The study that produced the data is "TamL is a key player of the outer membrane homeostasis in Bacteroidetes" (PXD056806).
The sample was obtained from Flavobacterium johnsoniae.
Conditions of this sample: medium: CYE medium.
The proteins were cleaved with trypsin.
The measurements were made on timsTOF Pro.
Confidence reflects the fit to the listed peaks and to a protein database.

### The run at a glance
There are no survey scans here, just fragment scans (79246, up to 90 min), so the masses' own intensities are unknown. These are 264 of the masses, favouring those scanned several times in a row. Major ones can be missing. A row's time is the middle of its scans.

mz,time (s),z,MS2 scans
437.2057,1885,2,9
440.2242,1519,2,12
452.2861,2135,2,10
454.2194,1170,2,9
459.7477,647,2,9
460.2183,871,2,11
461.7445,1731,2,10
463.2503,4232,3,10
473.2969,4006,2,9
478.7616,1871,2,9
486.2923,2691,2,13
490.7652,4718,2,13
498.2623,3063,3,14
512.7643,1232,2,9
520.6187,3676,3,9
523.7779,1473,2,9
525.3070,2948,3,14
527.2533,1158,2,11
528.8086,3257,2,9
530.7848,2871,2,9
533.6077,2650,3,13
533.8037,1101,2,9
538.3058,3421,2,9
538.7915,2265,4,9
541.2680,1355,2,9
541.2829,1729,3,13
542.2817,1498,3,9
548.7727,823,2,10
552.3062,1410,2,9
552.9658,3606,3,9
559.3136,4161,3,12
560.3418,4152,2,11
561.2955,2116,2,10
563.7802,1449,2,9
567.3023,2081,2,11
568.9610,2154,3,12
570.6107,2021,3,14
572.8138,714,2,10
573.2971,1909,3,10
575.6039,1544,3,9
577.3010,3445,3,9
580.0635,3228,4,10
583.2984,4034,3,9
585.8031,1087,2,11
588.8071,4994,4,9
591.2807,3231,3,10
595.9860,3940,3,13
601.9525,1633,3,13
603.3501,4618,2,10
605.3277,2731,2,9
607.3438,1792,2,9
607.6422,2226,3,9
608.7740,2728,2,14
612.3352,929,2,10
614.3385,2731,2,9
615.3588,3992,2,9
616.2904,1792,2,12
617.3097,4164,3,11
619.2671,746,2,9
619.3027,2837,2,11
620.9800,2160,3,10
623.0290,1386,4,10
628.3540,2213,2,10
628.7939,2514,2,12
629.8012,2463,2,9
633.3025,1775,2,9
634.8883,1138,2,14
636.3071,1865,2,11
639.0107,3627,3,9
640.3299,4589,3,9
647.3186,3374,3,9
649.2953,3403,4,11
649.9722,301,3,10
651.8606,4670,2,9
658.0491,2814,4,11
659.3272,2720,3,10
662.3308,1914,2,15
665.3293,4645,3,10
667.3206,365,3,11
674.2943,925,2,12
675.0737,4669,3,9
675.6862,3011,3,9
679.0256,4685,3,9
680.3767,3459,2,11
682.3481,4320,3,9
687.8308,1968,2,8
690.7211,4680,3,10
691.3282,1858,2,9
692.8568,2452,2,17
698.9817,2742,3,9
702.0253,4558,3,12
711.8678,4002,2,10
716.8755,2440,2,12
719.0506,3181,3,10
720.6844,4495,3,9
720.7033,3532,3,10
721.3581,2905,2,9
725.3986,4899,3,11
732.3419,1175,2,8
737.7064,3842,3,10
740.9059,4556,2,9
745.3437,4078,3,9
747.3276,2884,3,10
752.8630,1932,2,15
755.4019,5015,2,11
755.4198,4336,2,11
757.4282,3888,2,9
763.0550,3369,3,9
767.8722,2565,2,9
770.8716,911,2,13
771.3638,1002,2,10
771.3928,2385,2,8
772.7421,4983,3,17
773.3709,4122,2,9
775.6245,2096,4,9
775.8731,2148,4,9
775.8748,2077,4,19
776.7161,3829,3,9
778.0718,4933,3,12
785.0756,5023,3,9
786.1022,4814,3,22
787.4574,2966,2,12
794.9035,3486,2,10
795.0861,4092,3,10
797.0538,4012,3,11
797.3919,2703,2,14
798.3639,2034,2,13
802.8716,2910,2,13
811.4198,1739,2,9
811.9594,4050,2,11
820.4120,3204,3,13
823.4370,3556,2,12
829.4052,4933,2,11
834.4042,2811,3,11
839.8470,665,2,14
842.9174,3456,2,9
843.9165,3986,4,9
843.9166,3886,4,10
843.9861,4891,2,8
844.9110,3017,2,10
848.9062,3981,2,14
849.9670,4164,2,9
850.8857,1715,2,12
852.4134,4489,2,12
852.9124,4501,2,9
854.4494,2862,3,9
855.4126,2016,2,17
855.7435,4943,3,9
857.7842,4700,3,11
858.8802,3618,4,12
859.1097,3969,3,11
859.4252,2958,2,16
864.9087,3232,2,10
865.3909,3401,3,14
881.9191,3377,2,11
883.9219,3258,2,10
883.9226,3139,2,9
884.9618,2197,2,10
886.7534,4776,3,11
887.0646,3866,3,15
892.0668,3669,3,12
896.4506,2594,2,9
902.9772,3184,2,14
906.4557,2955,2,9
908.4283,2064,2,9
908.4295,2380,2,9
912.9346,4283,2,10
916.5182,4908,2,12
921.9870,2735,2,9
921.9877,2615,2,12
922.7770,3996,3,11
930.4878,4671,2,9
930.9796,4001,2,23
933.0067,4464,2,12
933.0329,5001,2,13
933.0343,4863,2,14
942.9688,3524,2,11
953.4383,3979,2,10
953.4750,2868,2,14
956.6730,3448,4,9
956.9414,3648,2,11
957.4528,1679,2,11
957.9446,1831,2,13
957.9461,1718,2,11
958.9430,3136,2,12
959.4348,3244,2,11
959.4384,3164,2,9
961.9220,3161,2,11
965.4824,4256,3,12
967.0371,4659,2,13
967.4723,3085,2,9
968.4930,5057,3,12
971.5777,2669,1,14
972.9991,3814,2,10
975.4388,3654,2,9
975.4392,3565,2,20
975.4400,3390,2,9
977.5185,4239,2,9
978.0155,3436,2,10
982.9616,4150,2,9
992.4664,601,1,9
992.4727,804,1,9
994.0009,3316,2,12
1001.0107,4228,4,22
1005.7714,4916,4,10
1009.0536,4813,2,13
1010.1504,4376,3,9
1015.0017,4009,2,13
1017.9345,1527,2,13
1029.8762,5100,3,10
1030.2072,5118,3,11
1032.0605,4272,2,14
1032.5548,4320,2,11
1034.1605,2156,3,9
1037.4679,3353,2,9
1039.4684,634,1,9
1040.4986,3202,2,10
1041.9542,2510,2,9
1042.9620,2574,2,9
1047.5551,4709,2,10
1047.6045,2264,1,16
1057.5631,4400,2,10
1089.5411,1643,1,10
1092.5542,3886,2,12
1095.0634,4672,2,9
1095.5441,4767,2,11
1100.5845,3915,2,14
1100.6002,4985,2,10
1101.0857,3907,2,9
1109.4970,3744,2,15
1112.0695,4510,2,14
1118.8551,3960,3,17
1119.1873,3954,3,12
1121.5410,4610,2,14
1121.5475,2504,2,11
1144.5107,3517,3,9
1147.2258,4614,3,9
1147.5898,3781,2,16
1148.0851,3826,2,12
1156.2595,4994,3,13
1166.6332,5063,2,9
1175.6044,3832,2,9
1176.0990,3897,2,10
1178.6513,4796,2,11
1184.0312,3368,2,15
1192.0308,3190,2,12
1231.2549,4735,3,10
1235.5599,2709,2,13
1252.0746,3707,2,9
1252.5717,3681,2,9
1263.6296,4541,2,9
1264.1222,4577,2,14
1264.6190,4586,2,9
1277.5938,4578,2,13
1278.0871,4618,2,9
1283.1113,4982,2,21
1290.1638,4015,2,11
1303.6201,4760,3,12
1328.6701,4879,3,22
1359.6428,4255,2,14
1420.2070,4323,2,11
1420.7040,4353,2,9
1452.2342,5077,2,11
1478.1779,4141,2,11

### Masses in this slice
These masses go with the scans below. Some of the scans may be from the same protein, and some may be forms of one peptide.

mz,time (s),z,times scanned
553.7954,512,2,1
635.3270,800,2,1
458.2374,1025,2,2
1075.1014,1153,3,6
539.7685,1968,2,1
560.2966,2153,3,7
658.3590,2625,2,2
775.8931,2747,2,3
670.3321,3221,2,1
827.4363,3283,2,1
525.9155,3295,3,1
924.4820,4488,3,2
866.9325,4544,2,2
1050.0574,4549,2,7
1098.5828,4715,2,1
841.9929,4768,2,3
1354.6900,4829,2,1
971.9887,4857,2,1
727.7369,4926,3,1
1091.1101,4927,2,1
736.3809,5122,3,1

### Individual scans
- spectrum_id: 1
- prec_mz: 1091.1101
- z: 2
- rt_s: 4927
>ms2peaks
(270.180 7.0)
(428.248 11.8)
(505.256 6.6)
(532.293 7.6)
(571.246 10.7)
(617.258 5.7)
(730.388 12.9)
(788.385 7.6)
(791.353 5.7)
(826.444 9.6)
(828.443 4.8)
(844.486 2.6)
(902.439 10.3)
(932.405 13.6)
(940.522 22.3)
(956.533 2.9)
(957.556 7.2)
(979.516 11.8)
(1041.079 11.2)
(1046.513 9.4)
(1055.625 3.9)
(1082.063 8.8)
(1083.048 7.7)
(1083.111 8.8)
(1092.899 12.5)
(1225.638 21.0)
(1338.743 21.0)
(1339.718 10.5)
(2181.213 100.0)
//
Matched peaks: 788.39 y6+, 902.44 y7+ +N, 1225.64 y10+ +PLI, 1338.74 y11+ +L, 730.39 b6+, 826.44 b7-NH3+, 2181.21 prec+
Plausible peptides:
1. IINFQNILPLINEQVEQR 0.90

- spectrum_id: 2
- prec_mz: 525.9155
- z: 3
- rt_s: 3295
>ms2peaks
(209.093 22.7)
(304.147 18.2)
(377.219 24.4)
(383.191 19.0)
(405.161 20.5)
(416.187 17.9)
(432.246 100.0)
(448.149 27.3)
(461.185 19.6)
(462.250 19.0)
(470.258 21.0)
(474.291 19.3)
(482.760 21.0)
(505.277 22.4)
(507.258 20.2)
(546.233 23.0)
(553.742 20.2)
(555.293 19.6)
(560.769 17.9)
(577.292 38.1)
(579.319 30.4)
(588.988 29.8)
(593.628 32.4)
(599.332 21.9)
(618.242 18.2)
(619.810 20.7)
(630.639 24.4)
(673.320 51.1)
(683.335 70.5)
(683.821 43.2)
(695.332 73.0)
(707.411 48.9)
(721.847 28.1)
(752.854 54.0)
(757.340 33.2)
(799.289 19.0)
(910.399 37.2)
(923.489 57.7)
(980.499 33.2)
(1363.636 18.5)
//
Matched peaks: 432.25 y4+, 579.32 y5+ +F, 707.41 y6+ +K, 923.49 y8+ +TD, 462.25 y8++, 980.50 y9+ +G, 695.33 y12++ +DFF, 752.85 y13++ +D, 555.29 y10-H2O++
Plausible peptides:
1. ADDFFGTDKFPTSK 0.99

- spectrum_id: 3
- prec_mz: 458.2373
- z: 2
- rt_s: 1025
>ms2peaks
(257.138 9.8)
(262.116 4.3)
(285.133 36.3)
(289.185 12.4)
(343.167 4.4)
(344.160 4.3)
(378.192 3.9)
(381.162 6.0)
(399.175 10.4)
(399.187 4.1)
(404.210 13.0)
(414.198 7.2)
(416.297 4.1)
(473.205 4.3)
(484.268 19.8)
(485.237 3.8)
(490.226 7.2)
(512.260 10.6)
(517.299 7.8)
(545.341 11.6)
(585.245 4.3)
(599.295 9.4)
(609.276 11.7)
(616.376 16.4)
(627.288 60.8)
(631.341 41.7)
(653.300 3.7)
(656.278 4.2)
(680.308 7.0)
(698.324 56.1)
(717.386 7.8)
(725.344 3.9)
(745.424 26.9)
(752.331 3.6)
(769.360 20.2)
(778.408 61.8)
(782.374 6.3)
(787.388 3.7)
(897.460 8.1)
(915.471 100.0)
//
Matched peaks: 289.19 y3+ +AAK, 404.21 y4+ +D, 517.30 y5+ +I, 631.34 y6+ +N, 778.41 y7+ +F, 285.13 b2+ +HF, 399.18 b3+ +N, 512.26 b4+ +I, 627.29 b5+ +D, 698.32 b6+ +A, 769.36 b7+ +A, 381.16 b3-H2O+, 609.28 b5-H2O+, 680.31 b6-H2O+, 752.33 b7-NH3+, 257.14 a2+, 484.27 a4+, 599.30 a5+, 915.47 prec+, 262.12 int. FN, 414.20 int. NIDA, 490.23 int. FNID
Plausible peptides:
1. HFNIDAAK 0.99

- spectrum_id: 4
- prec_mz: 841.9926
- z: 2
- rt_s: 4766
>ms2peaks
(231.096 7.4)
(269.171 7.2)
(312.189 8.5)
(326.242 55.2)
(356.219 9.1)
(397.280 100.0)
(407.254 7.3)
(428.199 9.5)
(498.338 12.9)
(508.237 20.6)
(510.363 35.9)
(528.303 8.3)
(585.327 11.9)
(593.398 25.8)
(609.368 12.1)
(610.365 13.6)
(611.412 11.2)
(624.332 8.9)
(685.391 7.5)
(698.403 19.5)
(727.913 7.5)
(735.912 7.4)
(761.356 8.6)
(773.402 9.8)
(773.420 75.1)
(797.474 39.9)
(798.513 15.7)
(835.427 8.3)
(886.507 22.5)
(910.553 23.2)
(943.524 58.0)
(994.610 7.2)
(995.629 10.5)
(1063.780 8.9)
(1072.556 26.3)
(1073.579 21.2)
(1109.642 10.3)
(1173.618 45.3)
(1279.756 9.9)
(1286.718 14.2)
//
Matched peaks: 773.42 y7+, 886.51 y8+ +I, 943.52 y9+ +G, 1072.56 y10+ +E, 1173.62 y11+ +T, 735.91 y14++ +IAI, 326.24 b3+ +VII, 397.28 b4+ +A, 510.36 b5+ +I, 611.41 b6+ +T, 797.47 b8+ +EG, 910.55 b9+ +I, 593.40 b6-H2O+, 231.10 int. TE
Plausible peptides:
1. VIIAITEGIPVADMIK 0.99

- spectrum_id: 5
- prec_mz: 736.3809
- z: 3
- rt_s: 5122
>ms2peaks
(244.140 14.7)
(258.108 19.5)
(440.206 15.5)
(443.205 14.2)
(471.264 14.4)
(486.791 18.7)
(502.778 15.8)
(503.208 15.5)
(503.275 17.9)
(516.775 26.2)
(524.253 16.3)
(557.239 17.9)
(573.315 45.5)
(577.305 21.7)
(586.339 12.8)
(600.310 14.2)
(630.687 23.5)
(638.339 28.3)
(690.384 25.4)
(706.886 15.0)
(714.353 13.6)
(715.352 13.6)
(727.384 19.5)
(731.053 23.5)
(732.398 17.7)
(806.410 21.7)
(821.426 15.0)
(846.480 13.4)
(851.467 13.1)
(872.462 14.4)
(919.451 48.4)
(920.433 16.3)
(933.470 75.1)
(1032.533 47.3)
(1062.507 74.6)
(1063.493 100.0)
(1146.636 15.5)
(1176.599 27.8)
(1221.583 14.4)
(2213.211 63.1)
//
Matched peaks: 577.31 y5+, 690.38 y6+ +I, 933.47 y8+ +QD, 1062.51 y9+ +E, 919.45 b8+, 1032.53 b9+ +L, 516.78 b9++, 573.32 b10++ +I, 872.46 b15++
Plausible peptides:
1. NSVKEVFDLIEQDIIEGMK 0.90

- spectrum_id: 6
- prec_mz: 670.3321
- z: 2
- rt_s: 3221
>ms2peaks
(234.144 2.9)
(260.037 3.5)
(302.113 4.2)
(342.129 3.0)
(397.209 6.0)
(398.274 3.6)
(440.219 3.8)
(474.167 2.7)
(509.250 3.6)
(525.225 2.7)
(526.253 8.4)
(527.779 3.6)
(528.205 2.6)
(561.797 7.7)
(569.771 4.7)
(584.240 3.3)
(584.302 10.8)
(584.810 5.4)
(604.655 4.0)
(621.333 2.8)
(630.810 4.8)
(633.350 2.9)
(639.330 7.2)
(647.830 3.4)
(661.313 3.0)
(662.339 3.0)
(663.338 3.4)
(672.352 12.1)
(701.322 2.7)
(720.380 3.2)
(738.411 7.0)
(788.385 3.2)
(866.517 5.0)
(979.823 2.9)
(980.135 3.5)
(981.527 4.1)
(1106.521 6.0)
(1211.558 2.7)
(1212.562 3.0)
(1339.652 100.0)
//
Matched peaks: 234.14 y2+ +SK, 397.21 y3+ +Y, 526.25 y4+ +E, 639.33 y5+ +L, 738.41 y6+ +V, 981.53 y8+ +DK, 584.30 y9++ +W, 474.17 b4+, 701.32 b6+ +KV, 1106.52 b9+ +LEY, 621.33 y5-H2O+, 720.38 y6-H2O+, 584.24 b5-H2O+, 661.31 prec-H2O++, 1339.65 prec+
Plausible peptides:
1. GDWDKVLEYSK 0.99

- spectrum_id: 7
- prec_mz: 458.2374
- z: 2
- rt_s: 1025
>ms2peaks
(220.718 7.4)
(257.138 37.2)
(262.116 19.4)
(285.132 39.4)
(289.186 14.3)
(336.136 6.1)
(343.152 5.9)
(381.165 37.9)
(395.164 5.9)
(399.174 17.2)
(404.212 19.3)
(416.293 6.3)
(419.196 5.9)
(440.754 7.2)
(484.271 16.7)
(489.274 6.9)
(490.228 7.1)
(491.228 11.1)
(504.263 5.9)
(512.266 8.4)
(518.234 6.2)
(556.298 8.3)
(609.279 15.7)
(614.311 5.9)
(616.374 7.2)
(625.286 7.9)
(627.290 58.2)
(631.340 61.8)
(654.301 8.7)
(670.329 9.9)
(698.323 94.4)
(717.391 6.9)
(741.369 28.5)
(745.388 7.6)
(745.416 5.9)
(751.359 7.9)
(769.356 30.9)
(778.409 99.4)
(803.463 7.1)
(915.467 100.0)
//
Same precursor as scan 3 and at about the same time. Shared peaks include that scan's b4+, b5+, b6+, b7+, y3+, y4+, y6+ and y7+.
Matched peaks: 289.19 y3+ +AAK, 404.21 y4+ +D, 631.34 y6+ +NI, 778.41 y7+ +F, 285.13 b2+ +HF, 399.17 b3+ +N, 512.27 b4+ +I, 627.29 b5+ +D, 698.32 b6+ +A, 769.36 b7+ +A, 614.31 y6-NH3+, 381.17 b3-H2O+, 609.28 b5-H2O+, 751.36 b7-H2O+, 257.14 a2+, 670.33 a6+, 741.37 a7+, 915.47 prec+, 262.12 int. FN, 490.23 int. FNID
Plausible peptides:
1. HFNIDAAK 0.99

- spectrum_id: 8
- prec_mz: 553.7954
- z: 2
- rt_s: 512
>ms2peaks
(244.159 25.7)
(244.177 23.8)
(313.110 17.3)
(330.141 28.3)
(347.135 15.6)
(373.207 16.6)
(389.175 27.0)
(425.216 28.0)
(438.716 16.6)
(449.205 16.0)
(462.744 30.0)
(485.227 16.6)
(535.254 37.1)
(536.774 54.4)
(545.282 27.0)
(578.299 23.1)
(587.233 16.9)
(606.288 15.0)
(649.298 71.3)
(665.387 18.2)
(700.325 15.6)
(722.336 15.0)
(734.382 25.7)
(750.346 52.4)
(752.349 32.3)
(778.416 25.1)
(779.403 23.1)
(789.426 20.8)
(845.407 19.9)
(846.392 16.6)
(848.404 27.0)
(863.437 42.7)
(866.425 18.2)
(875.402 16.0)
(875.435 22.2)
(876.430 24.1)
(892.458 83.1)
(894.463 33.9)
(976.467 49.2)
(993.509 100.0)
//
Matched peaks: 373.21 y3+ +EPK, 778.42 y6+ +NYK, 892.46 y7+ +N, 993.51 y8+ +T, 606.29 b5+, 734.38 b6+ +K, 863.44 b7+ +E, 875.44 y7-NH3+, 976.47 y8-NH3+, 425.22 b4-H2O+, 845.41 b7-H2O+, 846.39 b7-NH3+, 578.30 a5+, 545.28 prec-NH3++, 330.14 int. TNN, 535.25 int. NYKE, 876.43 y7-NH3+ iso1
Plausible peptides:
1. ITNNYKEPK 0.99

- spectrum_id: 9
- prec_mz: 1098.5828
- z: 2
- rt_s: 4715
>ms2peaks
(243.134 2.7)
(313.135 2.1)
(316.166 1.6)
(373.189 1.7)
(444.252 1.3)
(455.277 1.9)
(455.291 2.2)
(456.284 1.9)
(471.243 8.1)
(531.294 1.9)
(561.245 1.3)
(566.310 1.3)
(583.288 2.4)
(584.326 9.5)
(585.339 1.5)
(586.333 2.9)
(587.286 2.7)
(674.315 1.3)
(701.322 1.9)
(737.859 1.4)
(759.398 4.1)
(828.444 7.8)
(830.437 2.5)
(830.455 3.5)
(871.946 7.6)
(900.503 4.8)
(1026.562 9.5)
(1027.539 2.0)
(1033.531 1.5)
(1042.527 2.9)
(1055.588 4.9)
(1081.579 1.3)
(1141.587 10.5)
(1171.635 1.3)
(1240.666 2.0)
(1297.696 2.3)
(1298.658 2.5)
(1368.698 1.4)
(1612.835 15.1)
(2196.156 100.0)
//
Matched peaks: 531.29 y4+, 759.40 y6+ +VE, 830.44 y7+ +A, 1026.56 y9+ +PV, 1141.59 y10+ +D, 1240.67 y11+ +V, 1297.70 y12+ +G, 1368.70 y13+ +A, 1612.84 y15+ +PF, 455.29 b4+, 584.33 b5+ +E, 828.44 b7+ +PF, 1055.59 b10+ +AGV, 1033.53 y19-NH3++, 566.31 b5-H2O+, 2196.16 prec+, 316.17 int. PFA, 373.19 int. PFAG, 471.24 int. LLDE, 587.29 int. PFAGVD
Plausible peptides:
1. ILLDEPFAGVDPVAVEDIQR 0.99

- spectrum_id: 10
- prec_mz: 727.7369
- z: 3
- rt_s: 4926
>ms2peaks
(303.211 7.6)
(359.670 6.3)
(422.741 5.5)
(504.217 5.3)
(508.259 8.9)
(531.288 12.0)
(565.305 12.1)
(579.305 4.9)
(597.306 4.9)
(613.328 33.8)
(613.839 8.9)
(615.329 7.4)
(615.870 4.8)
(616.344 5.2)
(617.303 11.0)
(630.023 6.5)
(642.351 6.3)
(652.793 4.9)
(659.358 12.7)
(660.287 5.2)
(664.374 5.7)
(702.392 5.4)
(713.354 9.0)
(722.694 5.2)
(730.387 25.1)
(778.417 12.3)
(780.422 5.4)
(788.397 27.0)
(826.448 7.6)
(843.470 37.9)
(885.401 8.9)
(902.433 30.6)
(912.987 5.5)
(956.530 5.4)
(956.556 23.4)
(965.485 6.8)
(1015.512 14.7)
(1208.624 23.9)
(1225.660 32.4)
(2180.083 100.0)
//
Same neutral mass as scan 1, at another charge and at about the same time. Recurring here: that scan's b6+, y6+, y7+ and y10+.
Matched peaks: 531.29 y4+, 788.40 y6+ +EQ, 902.43 y7+ +N, 1015.51 y8+ +I, 508.26 y8++, 1225.66 y10+ +PL, 613.33 y10++, 616.34 b5+, 730.39 b6+ +N, 843.47 b7+ +I, 956.56 b8+ +L, 885.40 y7-NH3+, 1208.62 y10-NH3+, 713.35 b6-NH3+, 826.45 b7-NH3+, 702.39 a6+, 504.22 int. NFQN
Plausible peptides:
1. IINFQNILPLINEQVEQR 0.99

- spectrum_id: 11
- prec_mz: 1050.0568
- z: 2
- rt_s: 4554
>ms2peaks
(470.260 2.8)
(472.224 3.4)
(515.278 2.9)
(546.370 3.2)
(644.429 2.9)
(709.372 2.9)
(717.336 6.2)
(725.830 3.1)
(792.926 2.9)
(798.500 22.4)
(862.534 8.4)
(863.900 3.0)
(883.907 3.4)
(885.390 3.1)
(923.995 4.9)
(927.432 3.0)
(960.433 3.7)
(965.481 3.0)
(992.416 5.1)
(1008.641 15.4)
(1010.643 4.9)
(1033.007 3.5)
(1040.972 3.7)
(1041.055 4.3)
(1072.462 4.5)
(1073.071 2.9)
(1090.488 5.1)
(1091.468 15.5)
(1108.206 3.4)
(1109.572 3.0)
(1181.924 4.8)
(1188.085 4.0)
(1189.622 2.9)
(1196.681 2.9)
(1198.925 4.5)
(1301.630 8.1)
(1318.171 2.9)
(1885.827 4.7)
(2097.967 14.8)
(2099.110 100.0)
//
Matched peaks: none made
Plausible peptides: unidentified

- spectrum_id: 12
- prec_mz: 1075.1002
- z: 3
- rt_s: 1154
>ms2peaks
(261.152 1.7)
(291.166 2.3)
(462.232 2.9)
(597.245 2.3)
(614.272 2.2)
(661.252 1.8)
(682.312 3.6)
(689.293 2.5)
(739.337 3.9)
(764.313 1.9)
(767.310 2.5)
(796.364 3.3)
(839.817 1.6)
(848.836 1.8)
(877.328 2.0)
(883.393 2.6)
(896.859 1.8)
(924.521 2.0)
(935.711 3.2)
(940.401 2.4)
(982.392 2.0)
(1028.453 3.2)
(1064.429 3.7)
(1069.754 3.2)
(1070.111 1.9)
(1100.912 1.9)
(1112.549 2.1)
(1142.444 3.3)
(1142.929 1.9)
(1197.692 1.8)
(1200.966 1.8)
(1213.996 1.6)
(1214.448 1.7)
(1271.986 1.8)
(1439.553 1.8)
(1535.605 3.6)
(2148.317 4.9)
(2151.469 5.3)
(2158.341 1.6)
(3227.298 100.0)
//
Matched peaks: 291.17 y3+ +SGK, 462.23 y6+ +GGG, 682.31 y8+ +GY, 739.34 y9+ +G, 796.36 y10+ +G, 883.39 y11+ +S, 940.40 y12+ +G, 614.27 y15++ +EAS, 764.31 y19++, 597.25 b8+, 767.31 b20++, 848.84 b21++ +Y, 877.33 b22++ +G, 1142.44 b28++, 1214.45 b30++ +GS, 839.82 b21-H2O++, 896.86 b23-H2O++
Plausible peptides:
1. GGSGGSHGGGSGFGGESGGSYGGGEEASGSGGGYGGGSGK 0.90

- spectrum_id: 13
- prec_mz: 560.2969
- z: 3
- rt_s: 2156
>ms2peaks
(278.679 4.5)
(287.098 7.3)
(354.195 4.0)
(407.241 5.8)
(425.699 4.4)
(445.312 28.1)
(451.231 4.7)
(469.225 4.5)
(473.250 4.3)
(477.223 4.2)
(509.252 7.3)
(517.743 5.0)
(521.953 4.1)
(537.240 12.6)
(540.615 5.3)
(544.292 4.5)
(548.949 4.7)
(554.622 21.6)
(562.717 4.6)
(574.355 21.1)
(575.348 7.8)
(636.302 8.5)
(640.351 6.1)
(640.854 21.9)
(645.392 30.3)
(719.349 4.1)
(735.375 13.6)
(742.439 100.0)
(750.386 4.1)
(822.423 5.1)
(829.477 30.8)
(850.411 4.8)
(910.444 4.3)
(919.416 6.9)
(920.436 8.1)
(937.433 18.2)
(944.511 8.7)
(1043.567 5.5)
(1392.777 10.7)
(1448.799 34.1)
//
Matched peaks: 445.31 y4+, 574.36 y5+ +E, 645.39 y6+ +A, 742.44 y7+ +P, 829.48 y8+ +S, 944.51 y9+ +D, 1043.57 y10+ +V, 640.35 y12++ +HV, 1392.78 y13+ +I, 521.95 y15+++ +NG, 287.10 b3+ +DNG, 537.24 b5+ +IH, 636.30 b6+ +V, 735.38 b7+ +V, 850.41 b8+ +D, 425.70 b8++, 937.43 b9+ +S, 469.23 b9++, 517.74 b10++ +P, 278.68 y5-H2O++, 919.42 b9-H2O+, 554.62 prec-NH3+++, 407.24 int. GIHV, 451.23 int. HVVD
Plausible peptides:
1. DNGIHVVDSPAEIGKK 0.99

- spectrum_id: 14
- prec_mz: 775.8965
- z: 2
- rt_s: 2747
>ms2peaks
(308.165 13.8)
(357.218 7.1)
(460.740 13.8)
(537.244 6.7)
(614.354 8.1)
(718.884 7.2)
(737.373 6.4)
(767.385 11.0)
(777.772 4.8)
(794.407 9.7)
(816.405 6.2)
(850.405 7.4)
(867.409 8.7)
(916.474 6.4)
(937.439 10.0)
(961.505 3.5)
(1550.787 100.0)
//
Against scan 13, the neutral mass is about 128.09 Da lighter. The peaks in common include scan 13's b5+, b8+ and b9+. Moved by the same mass: scan 13's y7+ to 614.35 (y6+ here), y9+ to 816.41 (y8+ here).
Matched peaks: 614.35 y6+, 816.41 y8+ +DS, 537.24 b5+, 850.41 b8+ +VVD, 937.44 b9+ +S, 767.39 prec-NH3++, 1550.79 prec+
Plausible peptides:
1. DNGIHVVDSPAEIGK 0.90

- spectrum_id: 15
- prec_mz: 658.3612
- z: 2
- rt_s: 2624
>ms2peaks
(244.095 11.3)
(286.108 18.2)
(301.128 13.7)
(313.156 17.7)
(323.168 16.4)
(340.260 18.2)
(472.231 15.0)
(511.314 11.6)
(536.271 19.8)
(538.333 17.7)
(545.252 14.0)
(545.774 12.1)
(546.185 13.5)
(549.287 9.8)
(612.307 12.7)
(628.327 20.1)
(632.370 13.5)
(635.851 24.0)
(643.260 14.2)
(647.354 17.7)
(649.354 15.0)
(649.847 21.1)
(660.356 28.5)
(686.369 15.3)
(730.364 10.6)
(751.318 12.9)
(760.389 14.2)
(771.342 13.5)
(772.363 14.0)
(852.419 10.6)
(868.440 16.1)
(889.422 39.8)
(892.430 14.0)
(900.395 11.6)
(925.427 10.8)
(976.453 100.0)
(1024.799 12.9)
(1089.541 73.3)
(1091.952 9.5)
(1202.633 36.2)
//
Matched peaks: 549.29 y5+, 760.39 y7+ +NP, 889.42 y8+ +E, 976.45 y9+ +S, 1089.54 y10+ +L, 1202.63 y11+ +I, 340.26 b3+ +LIL, 628.33 y6-H2O+, 536.27 y10-H2O++, 538.33 b5-H2O+, 649.35 prec-H2O++, 649.85 prec-NH3++
Plausible peptides:
1. LILSENPSESVK 0.99

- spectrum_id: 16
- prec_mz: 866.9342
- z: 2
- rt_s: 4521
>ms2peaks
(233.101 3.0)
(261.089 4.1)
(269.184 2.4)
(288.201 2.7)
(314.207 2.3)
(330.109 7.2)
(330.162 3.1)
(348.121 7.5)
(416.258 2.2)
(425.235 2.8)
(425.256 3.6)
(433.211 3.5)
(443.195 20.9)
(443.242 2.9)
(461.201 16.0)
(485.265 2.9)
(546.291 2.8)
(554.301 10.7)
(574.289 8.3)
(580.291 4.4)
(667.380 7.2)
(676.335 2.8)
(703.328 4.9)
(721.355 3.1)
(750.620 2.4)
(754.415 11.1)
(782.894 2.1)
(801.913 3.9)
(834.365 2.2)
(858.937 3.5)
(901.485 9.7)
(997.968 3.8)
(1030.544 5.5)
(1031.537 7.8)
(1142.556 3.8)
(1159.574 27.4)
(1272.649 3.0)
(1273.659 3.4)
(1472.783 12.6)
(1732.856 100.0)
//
Matched peaks: 288.20 y2+ +IR, 425.26 y3+ +H, 554.30 y4+ +E, 667.38 y5+ +L, 754.42 y6+ +S, 901.49 y7+ +F, 1030.54 y8+ +E, 1159.57 y9+ +E, 580.29 y9++, 1272.65 y10+ +I, 1472.78 y12+ +SL, 261.09 b2+ +ME, 348.12 b3+ +S, 461.20 b4+ +L, 574.29 b5+ +I, 703.33 b6+ +E, 1142.56 y9-NH3+, 330.11 b3-H2O+, 443.20 b4-H2O+, 433.21 a4+, 546.29 a5+, 1732.86 prec+, 314.21 int. SLI, 330.16 int. ESL, 1273.66 y10+ iso1
Plausible peptides:
1. MESLIEEFSLEHIR 0.99

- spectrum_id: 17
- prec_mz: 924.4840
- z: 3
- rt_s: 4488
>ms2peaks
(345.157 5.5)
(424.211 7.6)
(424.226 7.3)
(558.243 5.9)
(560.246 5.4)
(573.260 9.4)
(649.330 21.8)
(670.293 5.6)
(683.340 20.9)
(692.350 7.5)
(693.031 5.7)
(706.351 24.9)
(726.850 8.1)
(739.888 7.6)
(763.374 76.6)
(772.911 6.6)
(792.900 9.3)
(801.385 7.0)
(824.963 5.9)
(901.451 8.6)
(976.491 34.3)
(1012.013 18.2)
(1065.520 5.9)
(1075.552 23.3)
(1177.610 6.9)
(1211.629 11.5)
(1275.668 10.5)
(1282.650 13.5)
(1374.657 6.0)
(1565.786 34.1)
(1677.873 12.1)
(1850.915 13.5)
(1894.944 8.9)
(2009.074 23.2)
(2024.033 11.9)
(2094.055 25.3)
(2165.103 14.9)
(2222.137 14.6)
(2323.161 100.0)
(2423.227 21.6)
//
Matched peaks: 424.23 y3+ +NYK, 649.33 y5+ +PQ, 706.35 y6+ +G, 763.37 y7+ +G, 976.49 y9+ +NV, 1075.55 y10+ +V, 1275.67 y12+ +SI, 901.45 b8+, 1282.65 b11+ +YFA, 692.35 b12++ +T, 2009.07 b18+, 683.34 b12-H2O++, 739.89 b13-H2O++, 1565.79 b14-H2O+
Plausible peptides:
1. INTDTKEVYFATISIVNVGGPQNYK 0.90

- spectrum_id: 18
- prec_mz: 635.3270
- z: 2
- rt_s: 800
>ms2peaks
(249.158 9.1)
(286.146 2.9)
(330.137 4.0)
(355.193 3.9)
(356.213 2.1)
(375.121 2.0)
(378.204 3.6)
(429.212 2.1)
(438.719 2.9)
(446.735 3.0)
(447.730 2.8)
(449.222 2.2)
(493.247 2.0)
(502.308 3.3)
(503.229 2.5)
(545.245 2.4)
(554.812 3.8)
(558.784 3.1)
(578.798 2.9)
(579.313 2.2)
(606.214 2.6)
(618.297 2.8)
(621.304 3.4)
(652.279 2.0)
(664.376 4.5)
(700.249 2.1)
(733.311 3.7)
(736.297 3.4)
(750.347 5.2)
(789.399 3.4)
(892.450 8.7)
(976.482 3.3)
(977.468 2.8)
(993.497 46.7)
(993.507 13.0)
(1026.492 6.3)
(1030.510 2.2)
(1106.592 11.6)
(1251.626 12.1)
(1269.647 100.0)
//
Compared with scan 8, this peptide measures about 163.06 Da heavier. The peaks in common include that scan's y7+ and y8+. Shifted by that mass: scan 8's b7+ to 1026.49 (b8+ here).
Matched peaks: 664.38 y5+, 892.45 y7+ +NN, 446.74 y7++, 993.50 y8+ +T, 1106.59 y9+ +I, 378.20 b3+ +YIT, 449.22 b7++, 1026.49 b8+ +E, 355.19 y3-H2O+, 976.48 y8-NH3+, 249.16 a2+, 1269.65 prec+
Plausible peptides:
1. YITNNYKEPK 0.99

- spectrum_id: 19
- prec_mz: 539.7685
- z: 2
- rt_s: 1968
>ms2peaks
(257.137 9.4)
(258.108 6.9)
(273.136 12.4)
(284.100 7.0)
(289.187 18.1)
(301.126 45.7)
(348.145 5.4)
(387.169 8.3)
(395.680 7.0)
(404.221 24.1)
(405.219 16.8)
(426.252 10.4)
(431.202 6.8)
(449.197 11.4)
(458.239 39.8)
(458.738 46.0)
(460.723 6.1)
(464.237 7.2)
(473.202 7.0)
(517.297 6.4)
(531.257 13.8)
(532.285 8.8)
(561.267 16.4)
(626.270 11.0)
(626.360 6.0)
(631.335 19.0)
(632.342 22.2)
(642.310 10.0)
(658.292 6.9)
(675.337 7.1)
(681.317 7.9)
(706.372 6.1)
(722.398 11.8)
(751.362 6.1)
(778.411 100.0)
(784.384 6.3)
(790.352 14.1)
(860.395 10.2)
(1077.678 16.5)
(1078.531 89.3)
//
Compared with scan 7, the neutral mass is about 163.06 Da heavier. The peaks in common include that scan's y3+, y4+, y6+ and y7+. Shifted by that mass: scan 7's b4+ to 675.34 (b5+ here), b5+ to 790.35 (b6+ here).
Matched peaks: 289.19 y3+ +AAK, 404.22 y4+ +D, 517.30 y5+ +I, 631.34 y6+ +N, 778.41 y7+ +F, 458.24 y8++ +H, 301.13 b2+ +YH, 675.34 b5+ +FNI, 790.35 b6+ +D, 395.68 b6++, 431.20 b7++ +A, 658.29 b5-NH3+, 387.17 b6-NH3++, 273.14 a2+, 531.26 prec-NH3++, 1078.53 prec+, 258.11 int. DAA, 458.74 y8++ iso1
Plausible peptides:
1. YHFNIDAAK 0.99

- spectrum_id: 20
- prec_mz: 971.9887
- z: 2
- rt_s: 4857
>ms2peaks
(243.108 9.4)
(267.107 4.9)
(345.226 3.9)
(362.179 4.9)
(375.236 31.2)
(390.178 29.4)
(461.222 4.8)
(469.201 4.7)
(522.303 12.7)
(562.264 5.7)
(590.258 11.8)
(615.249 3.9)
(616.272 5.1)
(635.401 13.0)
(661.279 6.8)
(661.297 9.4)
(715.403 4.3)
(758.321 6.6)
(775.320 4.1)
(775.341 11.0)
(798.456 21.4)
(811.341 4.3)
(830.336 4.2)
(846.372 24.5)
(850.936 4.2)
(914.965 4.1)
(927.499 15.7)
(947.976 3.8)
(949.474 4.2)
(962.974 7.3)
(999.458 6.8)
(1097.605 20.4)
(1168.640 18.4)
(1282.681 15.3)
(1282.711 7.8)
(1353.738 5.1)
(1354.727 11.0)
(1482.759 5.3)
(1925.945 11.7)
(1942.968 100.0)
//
Matched peaks: 375.24 y3+ +SLR, 522.30 y4+ +F, 798.46 y6+ +YL, 927.50 y7+ +E, 1097.61 y9+ +GL, 1168.64 y10+ +A, 1282.68 y11+ +N, 1353.74 y12+ +A, 1482.76 y13+ +E, 850.94 y15++ +FA, 914.97 y16++ +Q, 243.11 b2+ +NQ, 390.18 b3+ +F, 461.22 b4+ +A, 590.26 b5+ +E, 661.30 b6+ +A, 775.34 b7+ +N, 846.37 b8+ +A, 758.32 b7-NH3+, 999.46 b10-NH3+, 362.18 a3+, 562.26 a5+, 962.97 prec-H2O++, 1942.97 prec+
Plausible peptides:
1. NQFAEANAGLEYLFSLR 0.99

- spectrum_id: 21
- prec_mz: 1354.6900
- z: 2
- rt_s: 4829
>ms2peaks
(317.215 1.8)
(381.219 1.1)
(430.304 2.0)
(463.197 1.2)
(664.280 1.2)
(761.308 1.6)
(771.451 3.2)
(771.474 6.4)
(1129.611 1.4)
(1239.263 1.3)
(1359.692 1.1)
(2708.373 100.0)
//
Matched peaks: 317.22 y3+ +GIK, 430.30 y4+ +L, 771.47 y7+ +PMI, 2708.37 prec+
Plausible peptides:
1. YSSNPNNIQSVNSNSFAIPMILGIK 0.60
2. another sequence or form 0.40

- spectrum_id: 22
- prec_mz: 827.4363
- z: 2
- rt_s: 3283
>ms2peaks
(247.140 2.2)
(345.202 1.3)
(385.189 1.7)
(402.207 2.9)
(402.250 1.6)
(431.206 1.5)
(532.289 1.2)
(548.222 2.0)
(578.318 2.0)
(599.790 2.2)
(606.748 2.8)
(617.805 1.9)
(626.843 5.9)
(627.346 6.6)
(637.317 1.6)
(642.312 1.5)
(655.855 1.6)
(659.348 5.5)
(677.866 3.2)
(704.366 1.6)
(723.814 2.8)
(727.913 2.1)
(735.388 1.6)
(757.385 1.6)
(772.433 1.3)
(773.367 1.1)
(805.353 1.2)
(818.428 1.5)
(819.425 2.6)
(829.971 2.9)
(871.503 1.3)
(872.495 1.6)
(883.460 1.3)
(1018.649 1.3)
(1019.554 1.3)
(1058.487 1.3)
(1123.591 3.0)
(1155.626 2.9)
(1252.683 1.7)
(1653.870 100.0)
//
Matched peaks: 402.25 y4+, 659.35 y7+ +GAE, 772.43 y8+ +I, 871.50 y9+ +V, 1155.63 y11+ +HF, 578.32 y11++, 1252.68 y12+ +P, 626.84 y12++, 1123.59 b11+, 818.43 prec-H2O++, 1653.87 prec+, 627.35 y12++ iso1
Plausible peptides:
1. SNVTPHFVIGAEVGAR 0.90

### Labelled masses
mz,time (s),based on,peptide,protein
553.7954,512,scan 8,ITNNYKEPK,RagB/SusD domain protein (A5FFU9)
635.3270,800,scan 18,YITNNYKEPK,RagB/SusD domain protein (A5FFU9)
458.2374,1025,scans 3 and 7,HFNIDAAK,RagB/SusD domain protein (A5FFU9)
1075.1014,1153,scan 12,GGSGGSHGGGSGFGGESGGSYGGGEEASGSGGGYGGGSGK,"KRT9 of Homo sapiens (or a close relative), a contaminant"
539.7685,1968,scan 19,YHFNIDAAK,RagB/SusD domain protein (A5FFU9)
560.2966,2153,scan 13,DNGIHVVDSPAEIGKK,sucD
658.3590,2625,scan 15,LILSENPSESVK,histidine kinase (A5FGZ2)
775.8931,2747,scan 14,DNGIHVVDSPAEIGK,sucD
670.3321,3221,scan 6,GDWDKVLEYSK,RagB/SusD domain protein (A5FFU9)
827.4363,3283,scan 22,SNVTPHFVIGAEVGAR,DUF6089 domain-containing protein (A0A1M5G1Z7)
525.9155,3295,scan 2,ADDFFGTDKFPTSK,Lipid-binding protein (A0A1J7CCZ9)
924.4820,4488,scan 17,INTDTKEVYFATISIVNVGGPQNYK,DUF3221 domain-containing protein (A0A1M5TA85)
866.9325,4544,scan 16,MESLIEEFSLEHIR,Lipopolysaccharide export system ATP-binding protein (A0A1M7DH59)
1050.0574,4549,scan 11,no label,-
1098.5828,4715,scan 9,ILLDEPFAGVDPVAVEDIQR,Lipopolysaccharide export system ATP-binding protein (A0A1M7DH59)
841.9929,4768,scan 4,VIIAITEGIPVADMIK,sucD
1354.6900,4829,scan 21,YSSNPNNIQSVNSNSFAIPMILGIK (uncertain),"DUF6089 domain-containing protein (A0A1M5G1Z7), if the peptide is right"
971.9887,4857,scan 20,NQFAEANAGLEYLFSLR,RagB/SusD domain protein (A5FFU9)
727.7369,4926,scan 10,IINFQNILPLINEQVEQR,histidine kinase (A5FGZ2)
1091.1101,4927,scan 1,IINFQNILPLINEQVEQR,histidine kinase (A5FGZ2)
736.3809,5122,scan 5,NSVKEVFDLIEQDIIEGMK,RagB/SusD domain protein (A5FFU9)

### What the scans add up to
- Scans 1, 10 and 15: 2 peptides of histidine kinase (Fjoh_2501, A5FGZ2). These scans cover residues 150-161 and 200-217 of its 350 residues.
- Scans 3, 5, 6, 7, 8, 18, 19 and 20: 7 peptides of RagB/SusD domain protein (Fjoh_2893, A5FFU9). These scans cover residues 176-213, 224-234 and 366-382 of its 492 residues.
- Scans 4, 13 and 14: 3 peptides of Succinate--CoA ligase [ADP-forming] subunit alpha (sucD, A5FFV4). These scans cover residues 92-107 and 269-284 of its 290 residues.
- Scans 9 and 16: 2 peptides of Lipopolysaccharide export system ATP-binding protein (SAMN05444388_103272, A0A1M7DH59). These scans cover residues 116-129 and 157-176 of its 246 residues.